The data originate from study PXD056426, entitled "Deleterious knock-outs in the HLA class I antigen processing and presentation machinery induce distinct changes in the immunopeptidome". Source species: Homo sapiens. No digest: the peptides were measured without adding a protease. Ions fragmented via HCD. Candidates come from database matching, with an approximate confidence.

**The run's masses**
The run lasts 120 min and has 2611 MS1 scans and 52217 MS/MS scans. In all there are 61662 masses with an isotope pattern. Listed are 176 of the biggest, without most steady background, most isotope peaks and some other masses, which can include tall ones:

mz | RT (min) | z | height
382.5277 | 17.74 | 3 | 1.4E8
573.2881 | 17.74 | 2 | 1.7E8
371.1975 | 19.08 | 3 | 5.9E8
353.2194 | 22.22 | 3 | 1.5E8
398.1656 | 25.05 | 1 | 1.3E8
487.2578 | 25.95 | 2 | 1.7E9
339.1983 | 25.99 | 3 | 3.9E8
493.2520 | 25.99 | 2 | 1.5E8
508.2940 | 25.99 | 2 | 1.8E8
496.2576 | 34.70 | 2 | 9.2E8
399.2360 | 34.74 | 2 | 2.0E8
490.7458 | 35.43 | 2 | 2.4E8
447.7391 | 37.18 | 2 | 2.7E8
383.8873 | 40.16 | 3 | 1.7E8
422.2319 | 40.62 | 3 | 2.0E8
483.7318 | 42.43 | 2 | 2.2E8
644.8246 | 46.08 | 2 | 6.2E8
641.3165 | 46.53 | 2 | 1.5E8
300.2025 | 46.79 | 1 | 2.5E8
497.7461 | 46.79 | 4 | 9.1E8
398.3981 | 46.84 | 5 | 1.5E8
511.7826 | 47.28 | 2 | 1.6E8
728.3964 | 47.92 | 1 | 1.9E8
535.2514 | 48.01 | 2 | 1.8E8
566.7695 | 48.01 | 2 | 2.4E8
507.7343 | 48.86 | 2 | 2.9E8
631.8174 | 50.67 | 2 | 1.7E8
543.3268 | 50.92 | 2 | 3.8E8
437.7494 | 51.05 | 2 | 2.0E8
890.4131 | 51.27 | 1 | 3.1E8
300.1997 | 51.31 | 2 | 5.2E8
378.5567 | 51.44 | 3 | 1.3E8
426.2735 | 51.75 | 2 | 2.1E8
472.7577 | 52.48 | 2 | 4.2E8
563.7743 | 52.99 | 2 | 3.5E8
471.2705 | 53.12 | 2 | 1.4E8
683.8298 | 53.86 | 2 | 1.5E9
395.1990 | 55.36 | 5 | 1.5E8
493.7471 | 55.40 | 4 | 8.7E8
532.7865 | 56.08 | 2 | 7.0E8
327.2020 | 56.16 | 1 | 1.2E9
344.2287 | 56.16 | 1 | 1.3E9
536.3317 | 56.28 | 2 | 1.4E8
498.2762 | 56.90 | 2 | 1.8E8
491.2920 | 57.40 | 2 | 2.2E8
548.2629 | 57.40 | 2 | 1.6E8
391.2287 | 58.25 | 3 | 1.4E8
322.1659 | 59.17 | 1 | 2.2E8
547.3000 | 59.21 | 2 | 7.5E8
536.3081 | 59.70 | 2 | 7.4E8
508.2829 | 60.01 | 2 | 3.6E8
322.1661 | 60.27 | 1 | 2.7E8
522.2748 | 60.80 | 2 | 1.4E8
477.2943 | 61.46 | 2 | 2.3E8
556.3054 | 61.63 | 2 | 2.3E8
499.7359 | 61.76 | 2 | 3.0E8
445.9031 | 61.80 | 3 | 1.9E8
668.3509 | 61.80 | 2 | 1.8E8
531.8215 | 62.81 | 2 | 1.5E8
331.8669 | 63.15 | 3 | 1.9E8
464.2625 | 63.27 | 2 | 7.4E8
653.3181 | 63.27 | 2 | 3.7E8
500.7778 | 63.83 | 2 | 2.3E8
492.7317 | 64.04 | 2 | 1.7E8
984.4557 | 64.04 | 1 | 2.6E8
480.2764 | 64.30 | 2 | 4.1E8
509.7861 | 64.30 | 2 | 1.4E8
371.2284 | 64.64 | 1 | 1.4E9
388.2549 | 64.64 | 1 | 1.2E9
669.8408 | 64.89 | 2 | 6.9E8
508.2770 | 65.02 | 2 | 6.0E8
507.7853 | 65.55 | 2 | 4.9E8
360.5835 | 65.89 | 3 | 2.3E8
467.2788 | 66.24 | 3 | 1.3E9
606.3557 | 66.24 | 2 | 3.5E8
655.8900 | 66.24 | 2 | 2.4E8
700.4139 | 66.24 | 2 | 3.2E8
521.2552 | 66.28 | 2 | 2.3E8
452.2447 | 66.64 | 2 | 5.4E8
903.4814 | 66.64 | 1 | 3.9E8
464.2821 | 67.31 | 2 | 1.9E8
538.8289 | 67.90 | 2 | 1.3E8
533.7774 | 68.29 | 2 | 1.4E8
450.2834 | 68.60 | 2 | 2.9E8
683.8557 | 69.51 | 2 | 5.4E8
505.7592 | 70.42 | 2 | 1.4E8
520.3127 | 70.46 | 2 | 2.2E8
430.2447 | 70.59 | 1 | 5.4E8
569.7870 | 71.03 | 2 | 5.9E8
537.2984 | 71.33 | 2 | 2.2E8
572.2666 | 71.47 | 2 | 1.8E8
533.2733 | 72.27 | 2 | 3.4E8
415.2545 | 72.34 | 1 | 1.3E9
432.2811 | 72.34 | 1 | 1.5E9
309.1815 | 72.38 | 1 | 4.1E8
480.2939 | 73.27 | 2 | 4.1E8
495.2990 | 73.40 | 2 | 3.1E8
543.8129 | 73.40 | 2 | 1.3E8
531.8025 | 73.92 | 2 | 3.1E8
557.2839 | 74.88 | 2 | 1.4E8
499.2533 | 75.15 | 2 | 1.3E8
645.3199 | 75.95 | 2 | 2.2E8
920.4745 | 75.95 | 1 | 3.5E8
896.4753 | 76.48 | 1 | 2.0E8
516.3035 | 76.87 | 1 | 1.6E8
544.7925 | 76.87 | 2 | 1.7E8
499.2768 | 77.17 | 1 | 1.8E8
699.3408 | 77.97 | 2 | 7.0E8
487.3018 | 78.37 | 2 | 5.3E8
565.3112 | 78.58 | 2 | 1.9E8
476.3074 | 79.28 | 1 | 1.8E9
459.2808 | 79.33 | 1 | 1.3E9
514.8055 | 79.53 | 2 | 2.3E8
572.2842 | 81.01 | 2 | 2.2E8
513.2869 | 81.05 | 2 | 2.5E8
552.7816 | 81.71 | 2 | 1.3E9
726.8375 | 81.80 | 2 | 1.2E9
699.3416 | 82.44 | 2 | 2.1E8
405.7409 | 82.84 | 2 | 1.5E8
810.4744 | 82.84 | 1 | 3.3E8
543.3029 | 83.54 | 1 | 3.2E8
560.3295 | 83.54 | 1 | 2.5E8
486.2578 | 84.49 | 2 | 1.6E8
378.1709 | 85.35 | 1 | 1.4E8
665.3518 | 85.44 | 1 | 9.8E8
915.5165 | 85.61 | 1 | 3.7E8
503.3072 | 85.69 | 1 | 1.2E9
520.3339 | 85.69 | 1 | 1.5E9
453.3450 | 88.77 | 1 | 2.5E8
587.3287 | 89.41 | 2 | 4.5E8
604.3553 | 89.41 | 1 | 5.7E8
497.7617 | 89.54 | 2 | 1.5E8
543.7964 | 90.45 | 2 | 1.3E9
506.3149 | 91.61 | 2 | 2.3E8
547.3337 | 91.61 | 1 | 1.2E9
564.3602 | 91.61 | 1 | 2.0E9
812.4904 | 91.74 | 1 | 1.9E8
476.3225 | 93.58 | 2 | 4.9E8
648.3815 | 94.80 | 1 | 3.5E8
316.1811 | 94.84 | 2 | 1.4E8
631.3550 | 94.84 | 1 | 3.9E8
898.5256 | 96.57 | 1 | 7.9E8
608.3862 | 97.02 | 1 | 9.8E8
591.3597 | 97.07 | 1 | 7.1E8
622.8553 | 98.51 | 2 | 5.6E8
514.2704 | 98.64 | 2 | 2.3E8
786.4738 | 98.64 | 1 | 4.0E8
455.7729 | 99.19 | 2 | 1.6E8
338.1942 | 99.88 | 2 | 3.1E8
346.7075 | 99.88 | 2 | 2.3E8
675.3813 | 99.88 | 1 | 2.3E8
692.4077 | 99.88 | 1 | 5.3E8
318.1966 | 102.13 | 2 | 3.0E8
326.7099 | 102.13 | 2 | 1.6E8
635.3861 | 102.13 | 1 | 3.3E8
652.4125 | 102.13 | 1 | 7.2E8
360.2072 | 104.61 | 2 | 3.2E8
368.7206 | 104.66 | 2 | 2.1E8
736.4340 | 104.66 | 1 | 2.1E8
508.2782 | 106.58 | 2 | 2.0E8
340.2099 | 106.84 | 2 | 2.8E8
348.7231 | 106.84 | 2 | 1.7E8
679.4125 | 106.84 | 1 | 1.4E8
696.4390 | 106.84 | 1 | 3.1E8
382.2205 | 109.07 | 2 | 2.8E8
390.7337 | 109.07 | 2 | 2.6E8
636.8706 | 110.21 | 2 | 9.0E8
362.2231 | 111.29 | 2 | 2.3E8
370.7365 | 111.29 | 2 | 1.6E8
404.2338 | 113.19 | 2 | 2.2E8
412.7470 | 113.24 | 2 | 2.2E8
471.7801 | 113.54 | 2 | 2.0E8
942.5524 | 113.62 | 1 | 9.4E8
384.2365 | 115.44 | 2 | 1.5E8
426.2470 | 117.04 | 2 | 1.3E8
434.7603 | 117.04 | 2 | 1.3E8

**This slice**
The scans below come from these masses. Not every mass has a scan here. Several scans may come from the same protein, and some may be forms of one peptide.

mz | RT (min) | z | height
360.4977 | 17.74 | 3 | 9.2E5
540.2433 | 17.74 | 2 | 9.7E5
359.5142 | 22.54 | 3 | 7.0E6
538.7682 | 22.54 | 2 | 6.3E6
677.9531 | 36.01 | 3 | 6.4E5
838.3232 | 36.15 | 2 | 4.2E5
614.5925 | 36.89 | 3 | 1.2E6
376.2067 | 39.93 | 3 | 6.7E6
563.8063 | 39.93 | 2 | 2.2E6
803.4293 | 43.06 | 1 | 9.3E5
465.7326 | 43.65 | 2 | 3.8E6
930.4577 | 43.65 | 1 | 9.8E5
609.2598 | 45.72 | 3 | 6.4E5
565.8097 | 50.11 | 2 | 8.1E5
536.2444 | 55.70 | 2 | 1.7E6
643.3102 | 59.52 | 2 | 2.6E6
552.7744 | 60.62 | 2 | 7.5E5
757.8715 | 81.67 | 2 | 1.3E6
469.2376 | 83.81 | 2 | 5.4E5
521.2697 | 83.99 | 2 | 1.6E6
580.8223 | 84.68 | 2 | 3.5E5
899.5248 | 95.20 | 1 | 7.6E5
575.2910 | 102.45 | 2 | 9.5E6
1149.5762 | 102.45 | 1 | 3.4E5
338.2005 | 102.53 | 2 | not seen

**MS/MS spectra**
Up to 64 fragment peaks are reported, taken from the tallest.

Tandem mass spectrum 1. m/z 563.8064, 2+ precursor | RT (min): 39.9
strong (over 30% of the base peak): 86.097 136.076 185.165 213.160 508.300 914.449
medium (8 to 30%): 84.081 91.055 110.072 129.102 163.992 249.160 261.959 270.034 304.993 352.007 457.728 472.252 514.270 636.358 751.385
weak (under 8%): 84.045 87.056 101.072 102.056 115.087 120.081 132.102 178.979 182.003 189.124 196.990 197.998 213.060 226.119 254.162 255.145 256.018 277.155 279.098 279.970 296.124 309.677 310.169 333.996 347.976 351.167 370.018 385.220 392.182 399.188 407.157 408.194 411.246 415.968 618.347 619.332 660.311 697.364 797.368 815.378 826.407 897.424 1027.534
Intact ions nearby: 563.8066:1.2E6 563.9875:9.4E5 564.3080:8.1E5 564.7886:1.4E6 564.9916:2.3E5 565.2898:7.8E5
Rank 1: VLYDQPRHV
Confidence in the match: 99%
From: Mediator of RNA polymerase II transcription subunit 12 (MED12, Q93074)
Ion assignments: [(84.05, "immonium Q-17"), (86.10, "immonium L/I"), (101.07, "immonium Q"), (110.07, "immonium H"), (136.08, "immonium Y"), (185.17, "a2"), (213.16, "b2"), (226.12, "int. QP"), (249.16, "int. LY-28"), (254.16, "int. PR"), (255.15, "y2"), (277.16, "int. LY"), (279.10, "int. YD"), (310.17, "y5-17^2"), (392.18, "int. LYD"), (407.16, "int. YDQ"), (411.25, "y3"), (457.73, "y7^2"), (508.30, "y4"), (514.27, "y8^2"), (619.33, "y5-17"), (636.36, "y5"), (751.39, "y6"), (897.42, "y7-17"), (914.45, "y7"), (1027.53, "y8")]
Apparently also in the isolation window: REVSPQENGL/2 at m/z 564.79, with y1 132.10, y2 189.12, b3 385.22, b4 472.25, b6 697.36, b7 826.41

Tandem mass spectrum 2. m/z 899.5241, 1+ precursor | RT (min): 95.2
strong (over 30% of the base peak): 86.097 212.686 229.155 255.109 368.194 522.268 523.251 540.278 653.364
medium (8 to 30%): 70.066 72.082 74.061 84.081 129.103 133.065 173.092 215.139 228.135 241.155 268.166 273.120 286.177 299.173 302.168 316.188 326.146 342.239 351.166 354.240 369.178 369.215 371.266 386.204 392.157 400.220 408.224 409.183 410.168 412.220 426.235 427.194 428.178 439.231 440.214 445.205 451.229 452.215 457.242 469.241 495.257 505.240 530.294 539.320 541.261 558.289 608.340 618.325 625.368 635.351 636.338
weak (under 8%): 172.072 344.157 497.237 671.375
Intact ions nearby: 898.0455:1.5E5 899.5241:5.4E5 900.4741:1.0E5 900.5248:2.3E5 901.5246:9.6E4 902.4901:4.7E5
Rank 1: TAINGTLPL
Confidence in the match: 99%
From: Transcription factor SOX-2 (SOX2, P48431)
Ion assignments: [(70.07, "immonium P"), (74.06, "a1"), (86.10, "immonium L/I"), (173.09, "b2"), (229.16, "y2"), (255.11, "int. NGT-18"), (273.12, "int. NGT"), (286.18, "b3"), (299.17, "int. AIN"), (342.24, "y3"), (369.22, "int. GTLP"), (386.20, "int. INGT"), (400.22, "b4"), (439.23, "b5-18"), (440.21, "b5-17"), (457.24, "b5"), (530.29, "a6"), (540.28, "b6-18"), (541.26, "b6-17"), (558.29, "b6"), (653.36, "b7-18"), (671.38, "b7")]

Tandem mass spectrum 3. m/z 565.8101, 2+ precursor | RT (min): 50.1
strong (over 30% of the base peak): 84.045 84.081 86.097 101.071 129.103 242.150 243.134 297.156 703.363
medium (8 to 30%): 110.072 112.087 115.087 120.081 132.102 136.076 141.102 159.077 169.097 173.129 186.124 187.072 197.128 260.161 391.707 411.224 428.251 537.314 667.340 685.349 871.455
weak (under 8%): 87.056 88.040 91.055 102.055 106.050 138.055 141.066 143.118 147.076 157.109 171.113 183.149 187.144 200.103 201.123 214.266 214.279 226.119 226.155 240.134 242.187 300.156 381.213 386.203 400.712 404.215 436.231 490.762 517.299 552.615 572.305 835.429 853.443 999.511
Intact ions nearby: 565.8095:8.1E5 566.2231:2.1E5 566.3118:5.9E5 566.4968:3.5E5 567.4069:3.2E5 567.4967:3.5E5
Rank 1: GELKSSTPAQL
Confidence in the match: 99%
From: Host cell factor 1 (HCFC1, P51610)
Ion assignments: [(84.05, "immonium E-18"), (84.08, "immonium K-17"), (86.10, "immonium L/I"), (101.07, "immonium Q"), (102.06, "immonium E"), (132.10, "y1"), (159.08, "a2"), (187.07, "b2"), (242.15, "y2-18"), (243.13, "y2-17"), (260.16, "y2"), (297.16, "int. PAQ"), (300.16, "b3"), (391.71, "b8-18^2"), (400.71, "b8^2"), (404.22, "int. KSST"), (411.22, "b4-17"), (428.25, "b4"), (436.23, "b9^2"), (685.35, "b7-18"), (703.36, "b7"), (853.44, "b9-18"), (871.46, "b9"), (999.51, "b10")]

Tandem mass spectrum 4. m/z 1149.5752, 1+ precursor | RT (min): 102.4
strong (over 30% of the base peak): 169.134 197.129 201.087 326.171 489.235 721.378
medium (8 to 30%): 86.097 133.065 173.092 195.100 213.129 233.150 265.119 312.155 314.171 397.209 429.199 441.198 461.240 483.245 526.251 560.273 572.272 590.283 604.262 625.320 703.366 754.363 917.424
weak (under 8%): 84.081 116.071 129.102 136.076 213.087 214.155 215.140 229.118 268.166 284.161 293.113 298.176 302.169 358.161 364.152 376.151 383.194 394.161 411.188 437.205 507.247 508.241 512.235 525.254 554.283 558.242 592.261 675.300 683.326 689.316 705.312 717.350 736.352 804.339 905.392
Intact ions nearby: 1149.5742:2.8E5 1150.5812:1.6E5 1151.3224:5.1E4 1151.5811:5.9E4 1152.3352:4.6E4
Rank 1: AELDPVEYTL
Confidence in the match: 99%
From: Ribonuclease P protein subunit p20 (POP7, O75817)
Ion assignments: [(86.10, "immonium L/I"), (136.08, "immonium Y"), (173.09, "a2"), (201.09, "b2"), (215.14, "y2-18"), (233.15, "y2"), (312.16, "int. DPV"), (314.17, "b3"), (326.17, "int. LDP"), (358.16, "int. ELD"), (376.15, "int. EYT-18"), (394.16, "int. EYT"), (429.20, "b4"), (441.20, "int. DPVE"), (489.24, "int. PVEY"), (507.25, "y4-18"), (508.24, "b5-18"), (525.25, "y4"), (526.25, "b5"), (590.28, "int. PVEYT"), (625.32, "b6"), (703.37, "y6-18"), (721.38, "y6"), (736.35, "b7-18"), (754.36, "b7"), (917.42, "b8")]

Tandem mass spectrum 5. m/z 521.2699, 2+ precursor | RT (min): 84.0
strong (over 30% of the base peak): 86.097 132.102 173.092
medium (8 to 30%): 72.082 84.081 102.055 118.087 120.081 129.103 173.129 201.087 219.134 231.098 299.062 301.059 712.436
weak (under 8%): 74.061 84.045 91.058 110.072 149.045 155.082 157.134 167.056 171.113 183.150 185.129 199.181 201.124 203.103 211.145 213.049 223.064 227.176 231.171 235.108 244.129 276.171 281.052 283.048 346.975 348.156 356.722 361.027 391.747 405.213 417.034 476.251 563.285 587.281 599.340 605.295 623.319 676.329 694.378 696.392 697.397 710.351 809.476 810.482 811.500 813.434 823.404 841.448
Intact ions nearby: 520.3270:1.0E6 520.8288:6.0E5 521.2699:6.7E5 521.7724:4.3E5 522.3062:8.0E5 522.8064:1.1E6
Rank 1: AEFKEAFSL
Confidence in the match: 99%
From: Calmodulin-1 (CALM1, P0DP23)
Ion assignments: [(84.05, "immonium E-18"), (84.08, "immonium K-17"), (86.10, "immonium L/I"), (102.06, "immonium E"), (120.08, "immonium F"), (132.10, "y1"), (173.09, "a2"), (201.09, "b2"), (201.12, "y2-18"), (219.13, "y2"), (235.11, "int. FS"), (276.17, "int. FK"), (348.16, "b3"), (405.21, "int. EFK"), (476.25, "b4"), (587.28, "b5-18"), (605.30, "b5"), (676.33, "b6"), (694.38, "y6"), (823.40, "b7"), (841.45, "y7")]

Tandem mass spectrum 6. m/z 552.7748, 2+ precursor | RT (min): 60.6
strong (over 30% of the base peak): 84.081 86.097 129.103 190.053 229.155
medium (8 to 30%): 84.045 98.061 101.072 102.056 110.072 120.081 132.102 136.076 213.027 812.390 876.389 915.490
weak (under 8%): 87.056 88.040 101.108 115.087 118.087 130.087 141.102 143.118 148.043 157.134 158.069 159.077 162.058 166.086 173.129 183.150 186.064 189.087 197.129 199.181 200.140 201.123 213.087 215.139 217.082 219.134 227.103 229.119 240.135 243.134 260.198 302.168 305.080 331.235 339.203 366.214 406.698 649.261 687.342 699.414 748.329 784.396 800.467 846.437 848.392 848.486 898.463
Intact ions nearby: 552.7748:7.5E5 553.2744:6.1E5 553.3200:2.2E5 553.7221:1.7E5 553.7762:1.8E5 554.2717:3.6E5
Rank 1: (ac)-M(ox)DTSRVQPI
Confidence in the match: 99%
From: Small ribosomal subunit protein eS28 (RPS28, P62857)
Ion assignments: [(84.05, "immonium Q-17"), (86.10, "immonium L/I"), (88.04, "immonium D"), (101.07, "immonium Q"), (132.10, "y1"), (162.06, "a1"), (189.09, "int. TS"), (190.05, "b1"), (217.08, "int. DT"), (229.16, "y2"), (305.08, "b2"), (339.20, "y3-18"), (649.26, "b5"), (699.41, "y6"), (748.33, "b6"), (800.47, "y7"), (812.39, "b7-64"), (848.39, "a7"), (876.39, "b7"), (898.46, "y8-17"), (915.49, "y8")]

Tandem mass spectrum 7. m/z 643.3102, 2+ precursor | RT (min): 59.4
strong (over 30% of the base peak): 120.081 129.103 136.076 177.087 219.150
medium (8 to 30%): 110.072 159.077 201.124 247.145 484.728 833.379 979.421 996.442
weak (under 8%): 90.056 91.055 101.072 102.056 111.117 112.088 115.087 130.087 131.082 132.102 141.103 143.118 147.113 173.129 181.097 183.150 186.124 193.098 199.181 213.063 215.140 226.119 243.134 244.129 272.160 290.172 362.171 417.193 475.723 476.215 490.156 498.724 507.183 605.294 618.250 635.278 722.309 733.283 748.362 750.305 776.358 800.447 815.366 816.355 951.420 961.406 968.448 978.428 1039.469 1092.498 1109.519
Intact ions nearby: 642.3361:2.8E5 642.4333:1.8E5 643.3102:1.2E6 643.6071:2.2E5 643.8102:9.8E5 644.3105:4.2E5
Rank 1: VFDKDGNGYISA
Confidence in the match: 99%
From: Calmodulin-1 (CALM1, P0DP23)
Ion assignments: [(90.06, "y1"), (120.08, "immonium F"), (136.08, "immonium Y"), (159.08, "y2-18"), (173.13, "int. IS-28"), (177.09, "y2"), (201.12, "int. IS"), (219.15, "a2"), (244.13, "int. DK"), (247.15, "b2"), (272.16, "y3-18"), (290.17, "y3"), (362.17, "b3"), (417.19, "b8^2"), (498.72, "b9^2"), (605.29, "b5"), (748.36, "a7"), (776.36, "b7"), (815.37, "b8-18"), (816.36, "b8-17"), (833.38, "b8"), (968.45, "a9"), (978.43, "b9-18"), (979.42, "b9-17"), (996.44, "b9"), (1039.47, "y10"), (1092.50, "b10-17"), (1109.52, "b10")]

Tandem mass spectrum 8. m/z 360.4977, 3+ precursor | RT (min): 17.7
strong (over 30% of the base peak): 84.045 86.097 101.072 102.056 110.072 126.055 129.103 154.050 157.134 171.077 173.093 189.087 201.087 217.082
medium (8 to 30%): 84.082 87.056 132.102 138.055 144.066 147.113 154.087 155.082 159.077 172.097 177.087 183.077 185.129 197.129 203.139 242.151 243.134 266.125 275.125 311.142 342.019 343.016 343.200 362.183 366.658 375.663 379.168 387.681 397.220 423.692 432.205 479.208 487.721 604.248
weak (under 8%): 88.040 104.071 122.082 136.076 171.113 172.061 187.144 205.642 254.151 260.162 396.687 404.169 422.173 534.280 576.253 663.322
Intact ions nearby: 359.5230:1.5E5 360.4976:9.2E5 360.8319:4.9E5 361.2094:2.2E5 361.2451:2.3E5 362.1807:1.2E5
Rank 1: SEAEEHHQL
Confidence in the match: 99%
From: Dual specificity protein kinase CLK2 (CLK2, P49760)
Ion assignments: [(84.05, "immonium E-18"), (86.10, "immonium L/I"), (101.07, "immonium Q"), (102.06, "immonium E"), (110.07, "immonium H"), (132.10, "y1"), (189.09, "a2"), (217.08, "b2"), (242.15, "y2-18"), (243.13, "y2-17"), (260.16, "y2"), (387.68, "y6-18^2"), (396.69, "y6^2"), (397.22, "y3"), (404.17, "int. EHH"), (423.69, "y7-17^2"), (432.21, "y7^2"), (487.72, "y8-18^2"), (534.28, "y4"), (663.32, "y5")]

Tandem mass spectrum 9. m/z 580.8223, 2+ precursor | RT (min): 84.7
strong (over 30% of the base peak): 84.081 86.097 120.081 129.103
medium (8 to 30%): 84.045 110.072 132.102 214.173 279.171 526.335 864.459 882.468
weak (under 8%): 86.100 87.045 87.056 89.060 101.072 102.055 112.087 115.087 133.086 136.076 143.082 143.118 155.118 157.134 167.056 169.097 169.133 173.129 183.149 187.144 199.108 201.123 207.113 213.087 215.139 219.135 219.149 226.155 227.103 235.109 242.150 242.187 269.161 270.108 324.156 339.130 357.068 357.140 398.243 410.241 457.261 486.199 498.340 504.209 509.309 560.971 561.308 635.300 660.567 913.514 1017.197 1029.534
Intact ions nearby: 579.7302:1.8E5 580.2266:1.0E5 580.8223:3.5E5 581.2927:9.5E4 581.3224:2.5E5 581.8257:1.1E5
Rank 1: KLANVPDGSFL
Confidence in the match: 90%
From: Suppressor of cytokine signaling 6 (SOCS6, O14544)
Ion assignments: [(84.08, "immonium K-17"), (86.10, "immonium L/I"), (87.06, "immonium N"), (120.08, "immonium F"), (132.10, "y1"), (207.11, "int. SF-28"), (213.09, "int. PD"), (235.11, "int. SF"), (242.19, "b2"), (270.11, "int. PDG"), (279.17, "y2"), (357.14, "int. PDGS"), (398.24, "int. LANV"), (410.24, "b4-17"), (498.34, "a5"), (504.21, "int. PDGSF"), (509.31, "b5-17"), (526.34, "b5"), (635.30, "y6"), (864.46, "b9-18"), (882.47, "b9"), (1029.53, "b10")]

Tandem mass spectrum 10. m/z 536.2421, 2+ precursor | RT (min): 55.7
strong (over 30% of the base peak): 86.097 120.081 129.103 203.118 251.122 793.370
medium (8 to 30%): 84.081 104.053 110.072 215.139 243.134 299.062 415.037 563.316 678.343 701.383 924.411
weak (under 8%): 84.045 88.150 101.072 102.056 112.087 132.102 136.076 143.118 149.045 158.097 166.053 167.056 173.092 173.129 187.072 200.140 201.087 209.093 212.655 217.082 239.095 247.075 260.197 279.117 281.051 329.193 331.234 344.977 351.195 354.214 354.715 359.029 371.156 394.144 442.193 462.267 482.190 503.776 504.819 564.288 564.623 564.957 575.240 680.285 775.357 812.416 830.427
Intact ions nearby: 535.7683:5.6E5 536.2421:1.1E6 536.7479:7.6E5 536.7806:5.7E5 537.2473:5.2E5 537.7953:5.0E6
Rank 1: FMDDTSRSI
Confidence in the match: 90%
From: Small ribosomal subunit protein eS28 (RPS28, P62857)
Ion assignments: [(86.10, "immonium L/I"), (104.05, "immonium M"), (112.09, "immonium R-17"), (120.08, "immonium F"), (132.10, "y1"), (217.08, "int. DT"), (247.08, "int. MD"), (251.12, "a2"), (279.12, "b2"), (394.14, "b3"), (462.27, "y4"), (563.32, "y5"), (678.34, "y6"), (775.36, "y7-18"), (793.37, "y7"), (924.41, "y8")]

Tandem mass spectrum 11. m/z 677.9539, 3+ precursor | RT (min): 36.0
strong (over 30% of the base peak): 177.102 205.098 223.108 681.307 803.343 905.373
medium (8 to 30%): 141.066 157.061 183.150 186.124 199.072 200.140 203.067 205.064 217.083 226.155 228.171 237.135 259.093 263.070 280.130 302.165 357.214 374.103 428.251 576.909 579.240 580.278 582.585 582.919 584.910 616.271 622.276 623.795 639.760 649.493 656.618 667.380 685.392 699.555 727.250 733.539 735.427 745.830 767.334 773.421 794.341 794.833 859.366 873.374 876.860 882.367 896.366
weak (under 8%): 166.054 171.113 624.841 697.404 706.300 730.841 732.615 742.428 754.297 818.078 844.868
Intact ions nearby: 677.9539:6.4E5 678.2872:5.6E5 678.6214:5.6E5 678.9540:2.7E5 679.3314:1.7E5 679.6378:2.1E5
Rank 1: KVEAKEESEESDEDM(ox)GFG
Confidence in the match: 99%
From: Large ribosomal subunit protein uL10 (RPLP0, P05388) (or a close relative)
Ion assignments: [(199.07, "int. ES-18"), (200.14, "int. AK"), (203.07, "int. SD"), (205.06, "int. M(ox)G"), (205.10, "y2-18"), (217.08, "int. ES"), (223.11, "y2"), (228.17, "b2"), (259.09, "int. EE"), (263.07, "int. DM(ox)"), (280.13, "y3"), (357.21, "b3"), (428.25, "b4"), (580.28, "b10^2"), (623.80, "b11^2"), (656.62, "prec-64^3"), (667.38, "b6-18"), (681.31, "b12^2"), (685.39, "b6"), (745.83, "b13^2"), (794.34, "b14-18^2"), (794.83, "b14-17^2"), (803.34, "b14^2"), (876.86, "b15^2"), (896.37, "b16-18^2"), (905.37, "b16^2")]

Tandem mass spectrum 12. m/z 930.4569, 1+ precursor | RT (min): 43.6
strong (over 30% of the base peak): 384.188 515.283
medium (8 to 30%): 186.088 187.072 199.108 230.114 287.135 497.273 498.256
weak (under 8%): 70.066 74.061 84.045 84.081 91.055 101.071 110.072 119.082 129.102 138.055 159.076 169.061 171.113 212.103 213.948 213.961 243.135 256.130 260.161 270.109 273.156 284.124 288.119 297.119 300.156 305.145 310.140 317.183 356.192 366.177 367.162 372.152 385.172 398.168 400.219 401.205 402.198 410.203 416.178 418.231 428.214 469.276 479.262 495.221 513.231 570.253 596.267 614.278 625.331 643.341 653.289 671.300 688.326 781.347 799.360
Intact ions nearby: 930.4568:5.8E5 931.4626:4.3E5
Rank 1: GETQPTGQI
Confidence in the match: 99%
From: Deoxynucleoside triphosphate triphosphohydrolase SAMHD1 (SAMHD1, Q9Y3Z3)
Ion assignments: [(70.07, "immonium P"), (74.06, "immonium T"), (84.05, "immonium E-18"), (101.07, "immonium Q"), (159.08, "a2"), (171.11, "int. PT-28"), (186.09, "int. GQ"), (187.07, "b2"), (199.11, "int. PT"), (212.10, "int. TQ-18"), (230.11, "int. TQ"), (256.13, "int. PTG"), (260.16, "y2"), (287.14, "int. TGQ"), (288.12, "b3"), (317.18, "y3"), (384.19, "int. QPTG"), (398.17, "b4-18"), (400.22, "y4-18"), (401.21, "y4-17"), (416.18, "b4"), (418.23, "y4"), (428.21, "int. TQPT"), (495.22, "b5-18"), (497.27, "y5-18"), (498.26, "y5-17"), (513.23, "b5"), (515.28, "y5"), (596.27, "b6-18"), (614.28, "b6"), (625.33, "y6-18"), (643.34, "y6"), (653.29, "b7-18"), (671.30, "b7"), (781.35, "b8-18"), (799.36, "b8")]

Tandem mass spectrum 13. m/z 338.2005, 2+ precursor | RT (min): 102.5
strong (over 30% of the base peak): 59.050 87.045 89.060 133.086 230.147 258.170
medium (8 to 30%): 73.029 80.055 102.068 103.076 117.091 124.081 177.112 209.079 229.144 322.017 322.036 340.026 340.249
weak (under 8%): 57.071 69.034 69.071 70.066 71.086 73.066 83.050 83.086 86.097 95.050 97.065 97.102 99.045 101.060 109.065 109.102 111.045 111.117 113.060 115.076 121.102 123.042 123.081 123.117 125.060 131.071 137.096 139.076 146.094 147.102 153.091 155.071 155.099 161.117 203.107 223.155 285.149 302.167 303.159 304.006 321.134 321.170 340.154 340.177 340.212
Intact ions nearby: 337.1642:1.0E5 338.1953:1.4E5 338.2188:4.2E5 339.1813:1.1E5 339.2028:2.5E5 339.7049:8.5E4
Rank 1: no confident match

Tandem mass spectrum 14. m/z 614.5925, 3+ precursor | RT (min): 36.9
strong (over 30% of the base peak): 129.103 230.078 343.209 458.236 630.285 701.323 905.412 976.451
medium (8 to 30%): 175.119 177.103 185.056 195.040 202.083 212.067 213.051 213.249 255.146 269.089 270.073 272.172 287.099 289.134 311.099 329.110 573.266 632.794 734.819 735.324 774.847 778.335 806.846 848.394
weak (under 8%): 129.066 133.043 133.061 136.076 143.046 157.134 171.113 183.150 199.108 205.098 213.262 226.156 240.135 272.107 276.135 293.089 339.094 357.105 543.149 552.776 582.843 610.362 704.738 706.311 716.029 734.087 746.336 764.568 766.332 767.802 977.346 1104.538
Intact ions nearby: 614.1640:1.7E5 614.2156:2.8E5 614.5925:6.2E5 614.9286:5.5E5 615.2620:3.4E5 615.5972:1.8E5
Rank 1: DNGSGM[+15.9949]CKAGFGGDDAPRA
Confidence in the match: 80%
Competing matches: DNGSGM[+15.9949]CKAGGFGDDAPRA, probability 10%
The order of two neighbouring residues is in doubt.
From: Beta-actin-like protein 2 (ACTBL2, Q562R1), if the peptide is right
Ion assignments for the first candidate: [(202.08, "a2"), (212.07, "b2-18"), (213.05, "b2-17"), (230.08, "b2"), (269.09, "b3-18"), (270.07, "b3-17"), (276.14, "int. AGF"), (287.10, "b3"), (343.21, "y3"), (357.11, "b4-17"), (632.79, "y13^2"), (701.32, "y7"), (706.31, "y14^2"), (734.82, "y15^2"), (735.32, "y15^2 iso1"), (746.34, "y16-64^2"), (774.85, "y17-64^2"), (778.34, "y16^2"), (806.85, "y17^2"), (905.41, "y9")]

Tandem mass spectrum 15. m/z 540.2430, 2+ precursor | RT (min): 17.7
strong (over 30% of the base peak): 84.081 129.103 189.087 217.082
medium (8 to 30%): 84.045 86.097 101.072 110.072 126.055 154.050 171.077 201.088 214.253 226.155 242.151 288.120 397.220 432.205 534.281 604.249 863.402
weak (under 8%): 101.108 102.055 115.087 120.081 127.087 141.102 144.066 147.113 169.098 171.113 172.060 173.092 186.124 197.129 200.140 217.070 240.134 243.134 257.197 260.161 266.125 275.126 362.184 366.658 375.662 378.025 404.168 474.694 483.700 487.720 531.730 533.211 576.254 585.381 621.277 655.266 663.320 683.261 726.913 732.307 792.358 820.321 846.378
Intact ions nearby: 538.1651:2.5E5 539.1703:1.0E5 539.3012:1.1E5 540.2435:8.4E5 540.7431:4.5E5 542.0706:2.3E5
Same neutral mass as scan 8, at another charge and at about the same time. The peaks in common include that scan's b2, y2, y3, y4, y5 and y7^2.
Rank 1: SEAEEHHQL
Confidence in the match: 99%
From: Dual specificity protein kinase CLK2 (CLK2, P49760)
Ion assignments: [(84.05, "immonium E-18"), (86.10, "immonium L/I"), (101.07, "immonium Q"), (102.06, "immonium E"), (110.07, "immonium H"), (173.09, "int. EA-28"), (189.09, "a2"), (201.09, "int. EA"), (217.08, "b2"), (242.15, "y2-18"), (243.13, "y2-17"), (260.16, "y2"), (266.13, "int. HQ"), (275.13, "int. HH"), (288.12, "b3"), (397.22, "y3"), (404.17, "int. EHH"), (432.21, "y7^2"), (474.69, "b8^2"), (487.72, "y8-18^2"), (531.73, "prec-17^2"), (533.21, "int. EEHH"), (534.28, "y4"), (655.27, "a6"), (663.32, "y5"), (683.26, "b6"), (792.36, "y6"), (820.32, "b7"), (846.38, "y7-17"), (863.40, "y7")]

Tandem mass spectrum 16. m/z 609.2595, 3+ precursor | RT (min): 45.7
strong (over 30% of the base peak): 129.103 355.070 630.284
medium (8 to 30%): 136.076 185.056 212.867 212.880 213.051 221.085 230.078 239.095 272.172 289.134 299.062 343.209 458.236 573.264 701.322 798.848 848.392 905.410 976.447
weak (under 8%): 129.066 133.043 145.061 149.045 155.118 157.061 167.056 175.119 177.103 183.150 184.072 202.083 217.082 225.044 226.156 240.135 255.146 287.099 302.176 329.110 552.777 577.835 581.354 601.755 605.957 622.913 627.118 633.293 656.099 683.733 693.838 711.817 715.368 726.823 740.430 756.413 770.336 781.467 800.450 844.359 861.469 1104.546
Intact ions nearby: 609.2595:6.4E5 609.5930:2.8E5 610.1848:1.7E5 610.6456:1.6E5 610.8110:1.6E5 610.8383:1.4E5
Rank 1: DNGSGMCKAGFGGDDAPRA
Confidence in the match: 90%
From: Beta-actin-like protein 2 (ACTBL2, Q562R1)
Ion assignments: [(202.08, "a2"), (213.05, "b2-17"), (230.08, "b2"), (287.10, "b3"), (343.21, "y3"), (701.32, "y7"), (726.82, "y15^2"), (770.34, "y16^2"), (798.85, "y17^2"), (905.41, "y9")]

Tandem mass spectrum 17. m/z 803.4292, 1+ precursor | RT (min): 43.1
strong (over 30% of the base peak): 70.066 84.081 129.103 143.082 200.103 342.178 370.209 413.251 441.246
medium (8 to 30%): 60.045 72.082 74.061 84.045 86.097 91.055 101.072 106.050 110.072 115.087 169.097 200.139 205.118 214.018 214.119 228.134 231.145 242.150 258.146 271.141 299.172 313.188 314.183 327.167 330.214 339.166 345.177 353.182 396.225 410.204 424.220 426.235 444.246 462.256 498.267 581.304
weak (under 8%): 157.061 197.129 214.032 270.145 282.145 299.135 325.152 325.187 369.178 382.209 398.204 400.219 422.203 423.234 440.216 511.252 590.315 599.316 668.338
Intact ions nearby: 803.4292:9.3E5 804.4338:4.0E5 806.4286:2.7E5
Rank 1: AAAQVGTSV
Confidence in the match: 99%
From: Host cell factor 1 (HCFC1, P51610)
Ion assignments: [(60.05, "immonium S"), (72.08, "immonium V"), (74.06, "immonium T"), (84.05, "immonium Q-17"), (101.07, "immonium Q"), (115.09, "a2"), (143.08, "b2"), (205.12, "y2"), (214.12, "b3"), (258.15, "int. VGT"), (271.14, "int. AAQ"), (299.17, "int. AQV"), (314.18, "a4"), (325.15, "b4-17"), (342.18, "b4"), (345.18, "y4-18"), (370.21, "int. AAQV"), (413.25, "a5"), (423.23, "b5-18"), (424.22, "b5-17"), (441.25, "b5"), (444.25, "y5-18"), (462.26, "y5"), (498.27, "b6"), (581.30, "b7-18"), (590.32, "y6"), (599.32, "b7"), (668.34, "b8-18")]

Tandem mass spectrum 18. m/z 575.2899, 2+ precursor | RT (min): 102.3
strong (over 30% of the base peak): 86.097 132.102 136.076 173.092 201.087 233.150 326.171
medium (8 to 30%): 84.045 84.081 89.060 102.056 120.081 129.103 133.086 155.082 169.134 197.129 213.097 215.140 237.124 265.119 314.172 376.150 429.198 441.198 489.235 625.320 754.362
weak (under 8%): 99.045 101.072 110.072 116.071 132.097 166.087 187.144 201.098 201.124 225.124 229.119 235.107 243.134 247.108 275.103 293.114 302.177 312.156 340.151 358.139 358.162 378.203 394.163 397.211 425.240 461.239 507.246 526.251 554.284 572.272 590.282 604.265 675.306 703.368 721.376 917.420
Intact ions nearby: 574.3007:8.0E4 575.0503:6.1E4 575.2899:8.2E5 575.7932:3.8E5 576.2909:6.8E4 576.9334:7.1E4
The same neutral mass as scan 4, at another charge and at about the same time. Recurring here: that scan's b3, b4, b5, b6, b7, b8, y2 and y6.
Rank 1: AELDPVEYTL
Confidence in the match: 99%
From: Ribonuclease P protein subunit p20 (POP7, O75817)
Ion assignments: [(84.05, "immonium E-18"), (86.10, "immonium L/I"), (102.06, "immonium E"), (132.10, "y1"), (136.08, "immonium Y"), (169.13, "int. PV-28"), (173.09, "a2"), (197.13, "int. PV"), (201.09, "b2"), (201.12, "int. LD-28"), (215.14, "y2-18"), (225.12, "int. EL-18"), (229.12, "int. LD"), (233.15, "y2"), (237.12, "int. YT-28"), (243.13, "int. EL"), (247.11, "int. YT-18"), (265.12, "int. YT"), (275.10, "int. EY-18"), (293.11, "int. EY"), (312.16, "int. DPV"), (314.17, "b3"), (326.17, "int. LDP"), (340.15, "int. ELD-18"), (358.16, "int. ELD"), (376.15, "int. EYT-18"), (378.20, "y3-18"), (394.16, "int. EYT"), (425.24, "int. LDPV"), (429.20, "b4"), (441.20, "int. DPVE"), (489.24, "int. PVEY"), (507.25, "y4-18"), (526.25, "b5"), (590.28, "int. PVEYT"), (625.32, "b6"), (703.37, "y6-18"), (721.38, "y6"), (754.36, "b7"), (917.42, "b8")]

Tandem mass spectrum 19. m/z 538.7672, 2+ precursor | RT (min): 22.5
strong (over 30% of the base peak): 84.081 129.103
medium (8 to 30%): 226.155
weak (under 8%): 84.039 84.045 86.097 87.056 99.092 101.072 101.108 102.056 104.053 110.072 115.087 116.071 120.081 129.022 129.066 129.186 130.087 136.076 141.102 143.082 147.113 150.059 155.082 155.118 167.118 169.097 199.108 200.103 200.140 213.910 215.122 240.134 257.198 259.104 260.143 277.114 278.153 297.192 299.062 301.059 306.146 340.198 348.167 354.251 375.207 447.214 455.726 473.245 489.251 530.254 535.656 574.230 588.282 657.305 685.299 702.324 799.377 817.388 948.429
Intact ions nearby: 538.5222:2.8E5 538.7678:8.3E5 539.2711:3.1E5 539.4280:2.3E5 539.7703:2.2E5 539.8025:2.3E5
Rank 1: KMAQENPKM
Confidence in the match: 90%
From: Transcription factor SOX-2 (SOX2, P48431) (or a close relative)
Ion assignments: [(84.05, "immonium E-18"), (84.08, "immonium K-17"), (87.06, "immonium N"), (101.07, "immonium Q"), (101.11, "a1"), (102.06, "immonium E"), (104.05, "immonium M"), (150.06, "y1"), (260.14, "b2"), (278.15, "y2"), (375.21, "y3"), (455.73, "b8-17^2"), (489.25, "y4"), (530.25, "prec-17^2"), (588.28, "b5"), (685.30, "b6-17"), (702.32, "b6"), (799.38, "b7"), (817.39, "y7"), (948.43, "y8")]

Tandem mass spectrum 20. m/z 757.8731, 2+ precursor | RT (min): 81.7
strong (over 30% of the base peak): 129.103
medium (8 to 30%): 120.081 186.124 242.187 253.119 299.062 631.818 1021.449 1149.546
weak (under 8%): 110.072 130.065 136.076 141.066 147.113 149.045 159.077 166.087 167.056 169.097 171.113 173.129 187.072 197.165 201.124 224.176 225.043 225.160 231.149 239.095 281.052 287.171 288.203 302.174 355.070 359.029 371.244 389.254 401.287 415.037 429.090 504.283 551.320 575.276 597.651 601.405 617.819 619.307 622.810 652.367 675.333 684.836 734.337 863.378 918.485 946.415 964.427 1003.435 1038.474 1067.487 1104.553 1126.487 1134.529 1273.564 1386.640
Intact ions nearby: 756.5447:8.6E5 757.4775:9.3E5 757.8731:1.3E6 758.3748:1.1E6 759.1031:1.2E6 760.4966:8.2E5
Rank 1: KLFDDDETGKISF
Confidence in the match: 99%
From: Centrin-2 (CETN2, P41208)
Ion assignments: [(120.08, "immonium F"), (166.09, "y1"), (224.18, "b2-18"), (225.16, "b2-17"), (242.19, "b2"), (253.12, "y2"), (287.17, "int. TGK"), (371.24, "b3-18"), (389.25, "b3"), (504.28, "b4"), (551.32, "y5"), (575.28, "b10^2"), (619.31, "b5"), (622.81, "b11-18^2"), (631.82, "b11^2"), (652.37, "y6"), (675.33, "b12^2"), (734.34, "b6"), (863.38, "b7"), (946.42, "b8-18"), (964.43, "b8"), (1003.44, "b9-18"), (1021.45, "b9"), (1126.49, "y10"), (1149.55, "b10"), (1273.56, "y11"), (1386.64, "y12")]

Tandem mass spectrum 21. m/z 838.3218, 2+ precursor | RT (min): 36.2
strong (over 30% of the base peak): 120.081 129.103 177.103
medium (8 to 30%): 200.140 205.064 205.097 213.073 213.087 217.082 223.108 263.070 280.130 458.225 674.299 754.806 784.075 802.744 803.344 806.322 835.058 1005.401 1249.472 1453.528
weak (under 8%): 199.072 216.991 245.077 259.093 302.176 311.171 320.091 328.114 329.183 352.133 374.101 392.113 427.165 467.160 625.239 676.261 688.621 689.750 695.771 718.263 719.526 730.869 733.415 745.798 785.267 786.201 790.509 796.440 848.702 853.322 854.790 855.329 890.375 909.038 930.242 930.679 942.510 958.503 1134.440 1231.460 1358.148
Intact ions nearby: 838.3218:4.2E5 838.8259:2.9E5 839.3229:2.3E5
Against scan 11, the neutral mass is about 356.21 Da lighter. Recurring here: scan 11's y2 and y3. Shifted by that mass, divided by the ion's charge: scan 11's b6 to 329.18 (b3 here), b14^2 to 625.24 (b11^2 here).
Rank 1: AKEESEESDEDM(ox)GFG
Confidence in the match: 99%
From: Large ribosomal subunit protein uL10 (RPLP0, P05388) (or a close relative)
Ion assignments: [(120.08, "immonium F"), (200.14, "b2"), (205.10, "y2-18"), (223.11, "y2"), (280.13, "y3"), (311.17, "b3-18"), (320.09, "int. DM(ox)G"), (329.18, "b3"), (352.13, "int. M(ox)GF"), (374.10, "int. EDM(ox)-18"), (392.11, "int. EDM(ox)"), (427.17, "y4"), (458.23, "b4"), (467.16, "int. DM(ox)GF"), (625.24, "b11^2"), (674.30, "b6"), (689.75, "b12-18^2"), (718.26, "b13-18^2"), (803.34, "b7"), (806.32, "prec-64^2"), (890.38, "b8"), (1005.40, "b9"), (1134.44, "b10"), (1231.46, "b11-18"), (1249.47, "b11"), (1453.53, "b13")]

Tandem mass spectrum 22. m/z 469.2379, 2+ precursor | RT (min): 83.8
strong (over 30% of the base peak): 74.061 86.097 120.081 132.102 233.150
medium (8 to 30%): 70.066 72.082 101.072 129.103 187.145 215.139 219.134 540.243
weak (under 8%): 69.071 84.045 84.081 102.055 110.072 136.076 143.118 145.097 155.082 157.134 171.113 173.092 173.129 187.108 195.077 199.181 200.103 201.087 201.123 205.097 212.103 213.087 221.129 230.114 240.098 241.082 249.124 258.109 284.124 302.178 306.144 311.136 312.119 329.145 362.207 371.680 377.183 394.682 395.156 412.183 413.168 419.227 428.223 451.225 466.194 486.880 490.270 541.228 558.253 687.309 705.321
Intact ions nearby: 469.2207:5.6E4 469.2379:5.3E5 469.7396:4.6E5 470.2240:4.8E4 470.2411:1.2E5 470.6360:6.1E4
Rank 1: QEATAGFTI
Confidence in the match: 99%
From: Mediator of RNA polymerase II transcription subunit 12 (MED12, Q93074)
Ion assignments: [(74.06, "immonium T"), (84.05, "immonium E-18"), (86.10, "immonium L/I"), (101.07, "a1"), (102.06, "immonium E"), (120.08, "immonium F"), (132.10, "y1"), (145.10, "int. AT-28"), (155.08, "int. AT-18"), (173.09, "int. AT"), (201.09, "int. EA"), (205.10, "int. GF"), (215.14, "y2-18"), (221.13, "int. FT-28"), (230.11, "a2"), (233.15, "y2"), (240.10, "b2-18"), (241.08, "b2-17"), (249.12, "int. FT"), (258.11, "b2"), (306.14, "int. GFT"), (311.14, "b3-18"), (312.12, "b3-17"), (329.15, "b3"), (362.21, "y3-18"), (377.18, "int. TAGF"), (412.18, "b4-18"), (413.17, "b4-17"), (419.23, "y4-18"), (490.27, "y5-18"), (540.24, "b6-18"), (541.23, "b6-17"), (558.25, "b6"), (687.31, "b7-18"), (705.32, "b7")]

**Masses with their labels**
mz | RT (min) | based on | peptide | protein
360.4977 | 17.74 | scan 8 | SEAEEHHQL | CLK2
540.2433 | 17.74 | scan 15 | SEAEEHHQL | CLK2
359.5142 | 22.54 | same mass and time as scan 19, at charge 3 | KMAQENPKM | SOX2 (or a close relative)
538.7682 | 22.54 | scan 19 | KMAQENPKM | SOX2 (or a close relative)
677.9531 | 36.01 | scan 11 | KVEAKEESEESDEDM(ox)GFG | RPLP0 (or a close relative)
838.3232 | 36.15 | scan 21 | AKEESEESDEDM(ox)GFG | RPLP0 (or a close relative)
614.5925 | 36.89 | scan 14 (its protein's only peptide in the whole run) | DNGSGM[+15.9949]CKAGFGGDDAPRA (uncertain) | ACTBL2, if the peptide is right (rests on one peptide)
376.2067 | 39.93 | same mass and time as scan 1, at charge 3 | VLYDQPRHV | MED12
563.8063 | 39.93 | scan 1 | VLYDQPRHV | MED12
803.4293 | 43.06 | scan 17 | AAAQVGTSV | HCFC1
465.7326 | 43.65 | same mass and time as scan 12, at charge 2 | GETQPTGQI | SAMHD1
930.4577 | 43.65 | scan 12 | GETQPTGQI | SAMHD1
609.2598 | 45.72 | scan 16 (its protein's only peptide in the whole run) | DNGSGMCKAGFGGDDAPRA | ACTBL2 (rests on one peptide)
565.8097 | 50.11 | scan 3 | GELKSSTPAQL | HCFC1
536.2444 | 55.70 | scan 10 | FMDDTSRSI | RPS28
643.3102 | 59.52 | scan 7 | VFDKDGNGYISA | CALM1
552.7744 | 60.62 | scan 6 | (ac)-M(ox)DTSRVQPI | RPS28
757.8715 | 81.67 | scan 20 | KLFDDDETGKISF | CETN2
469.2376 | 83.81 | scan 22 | QEATAGFTI | MED12
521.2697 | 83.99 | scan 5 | AEFKEAFSL | CALM1
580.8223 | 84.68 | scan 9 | KLANVPDGSFL | SOCS6
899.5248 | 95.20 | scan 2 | TAINGTLPL | SOX2
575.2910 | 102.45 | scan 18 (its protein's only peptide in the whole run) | AELDPVEYTL | POP7 (rests on one peptide)
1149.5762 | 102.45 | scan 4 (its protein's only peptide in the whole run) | AELDPVEYTL | POP7 (rests on one peptide)
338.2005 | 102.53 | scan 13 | no label | -

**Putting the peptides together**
- Scans 1 and 22: 2 peptides of Mediator of RNA polymerase II transcription subunit 12 (MED12, Q93074). These scans cover residues 445-453 and 724-732 of its 2177 residues.
- Scans 2 and 19: 2 peptides of Transcription factor SOX-2 (SOX2, P48431). These scans cover residues 58-66 and 306-314 of its 317 residues. 1 of the peptides could also come from a close relative.
- Scans 3 and 17: 2 peptides of Host cell factor 1 (HCFC1, P51610). These scans cover residues 613-621 and 1936-1946 of its 2035 residues.
- Scans 5 and 7: 2 peptides of Calmodulin-1 (CALM1, P0DP23). These scans cover residues 11-19 and 92-103 of its 149 residues.
- Scans 6 and 10: 2 peptides of Small ribosomal subunit protein eS28 (RPS28, P62857). These scans cover residues 1-9 and 34-42 of its 69 residues.
- Scans 11 and 21: 2 peptides of Large ribosomal subunit protein uL10 (RPLP0, P05388). These scans cover residues 297-314 of its 317 residues. Each could also come from a close relative.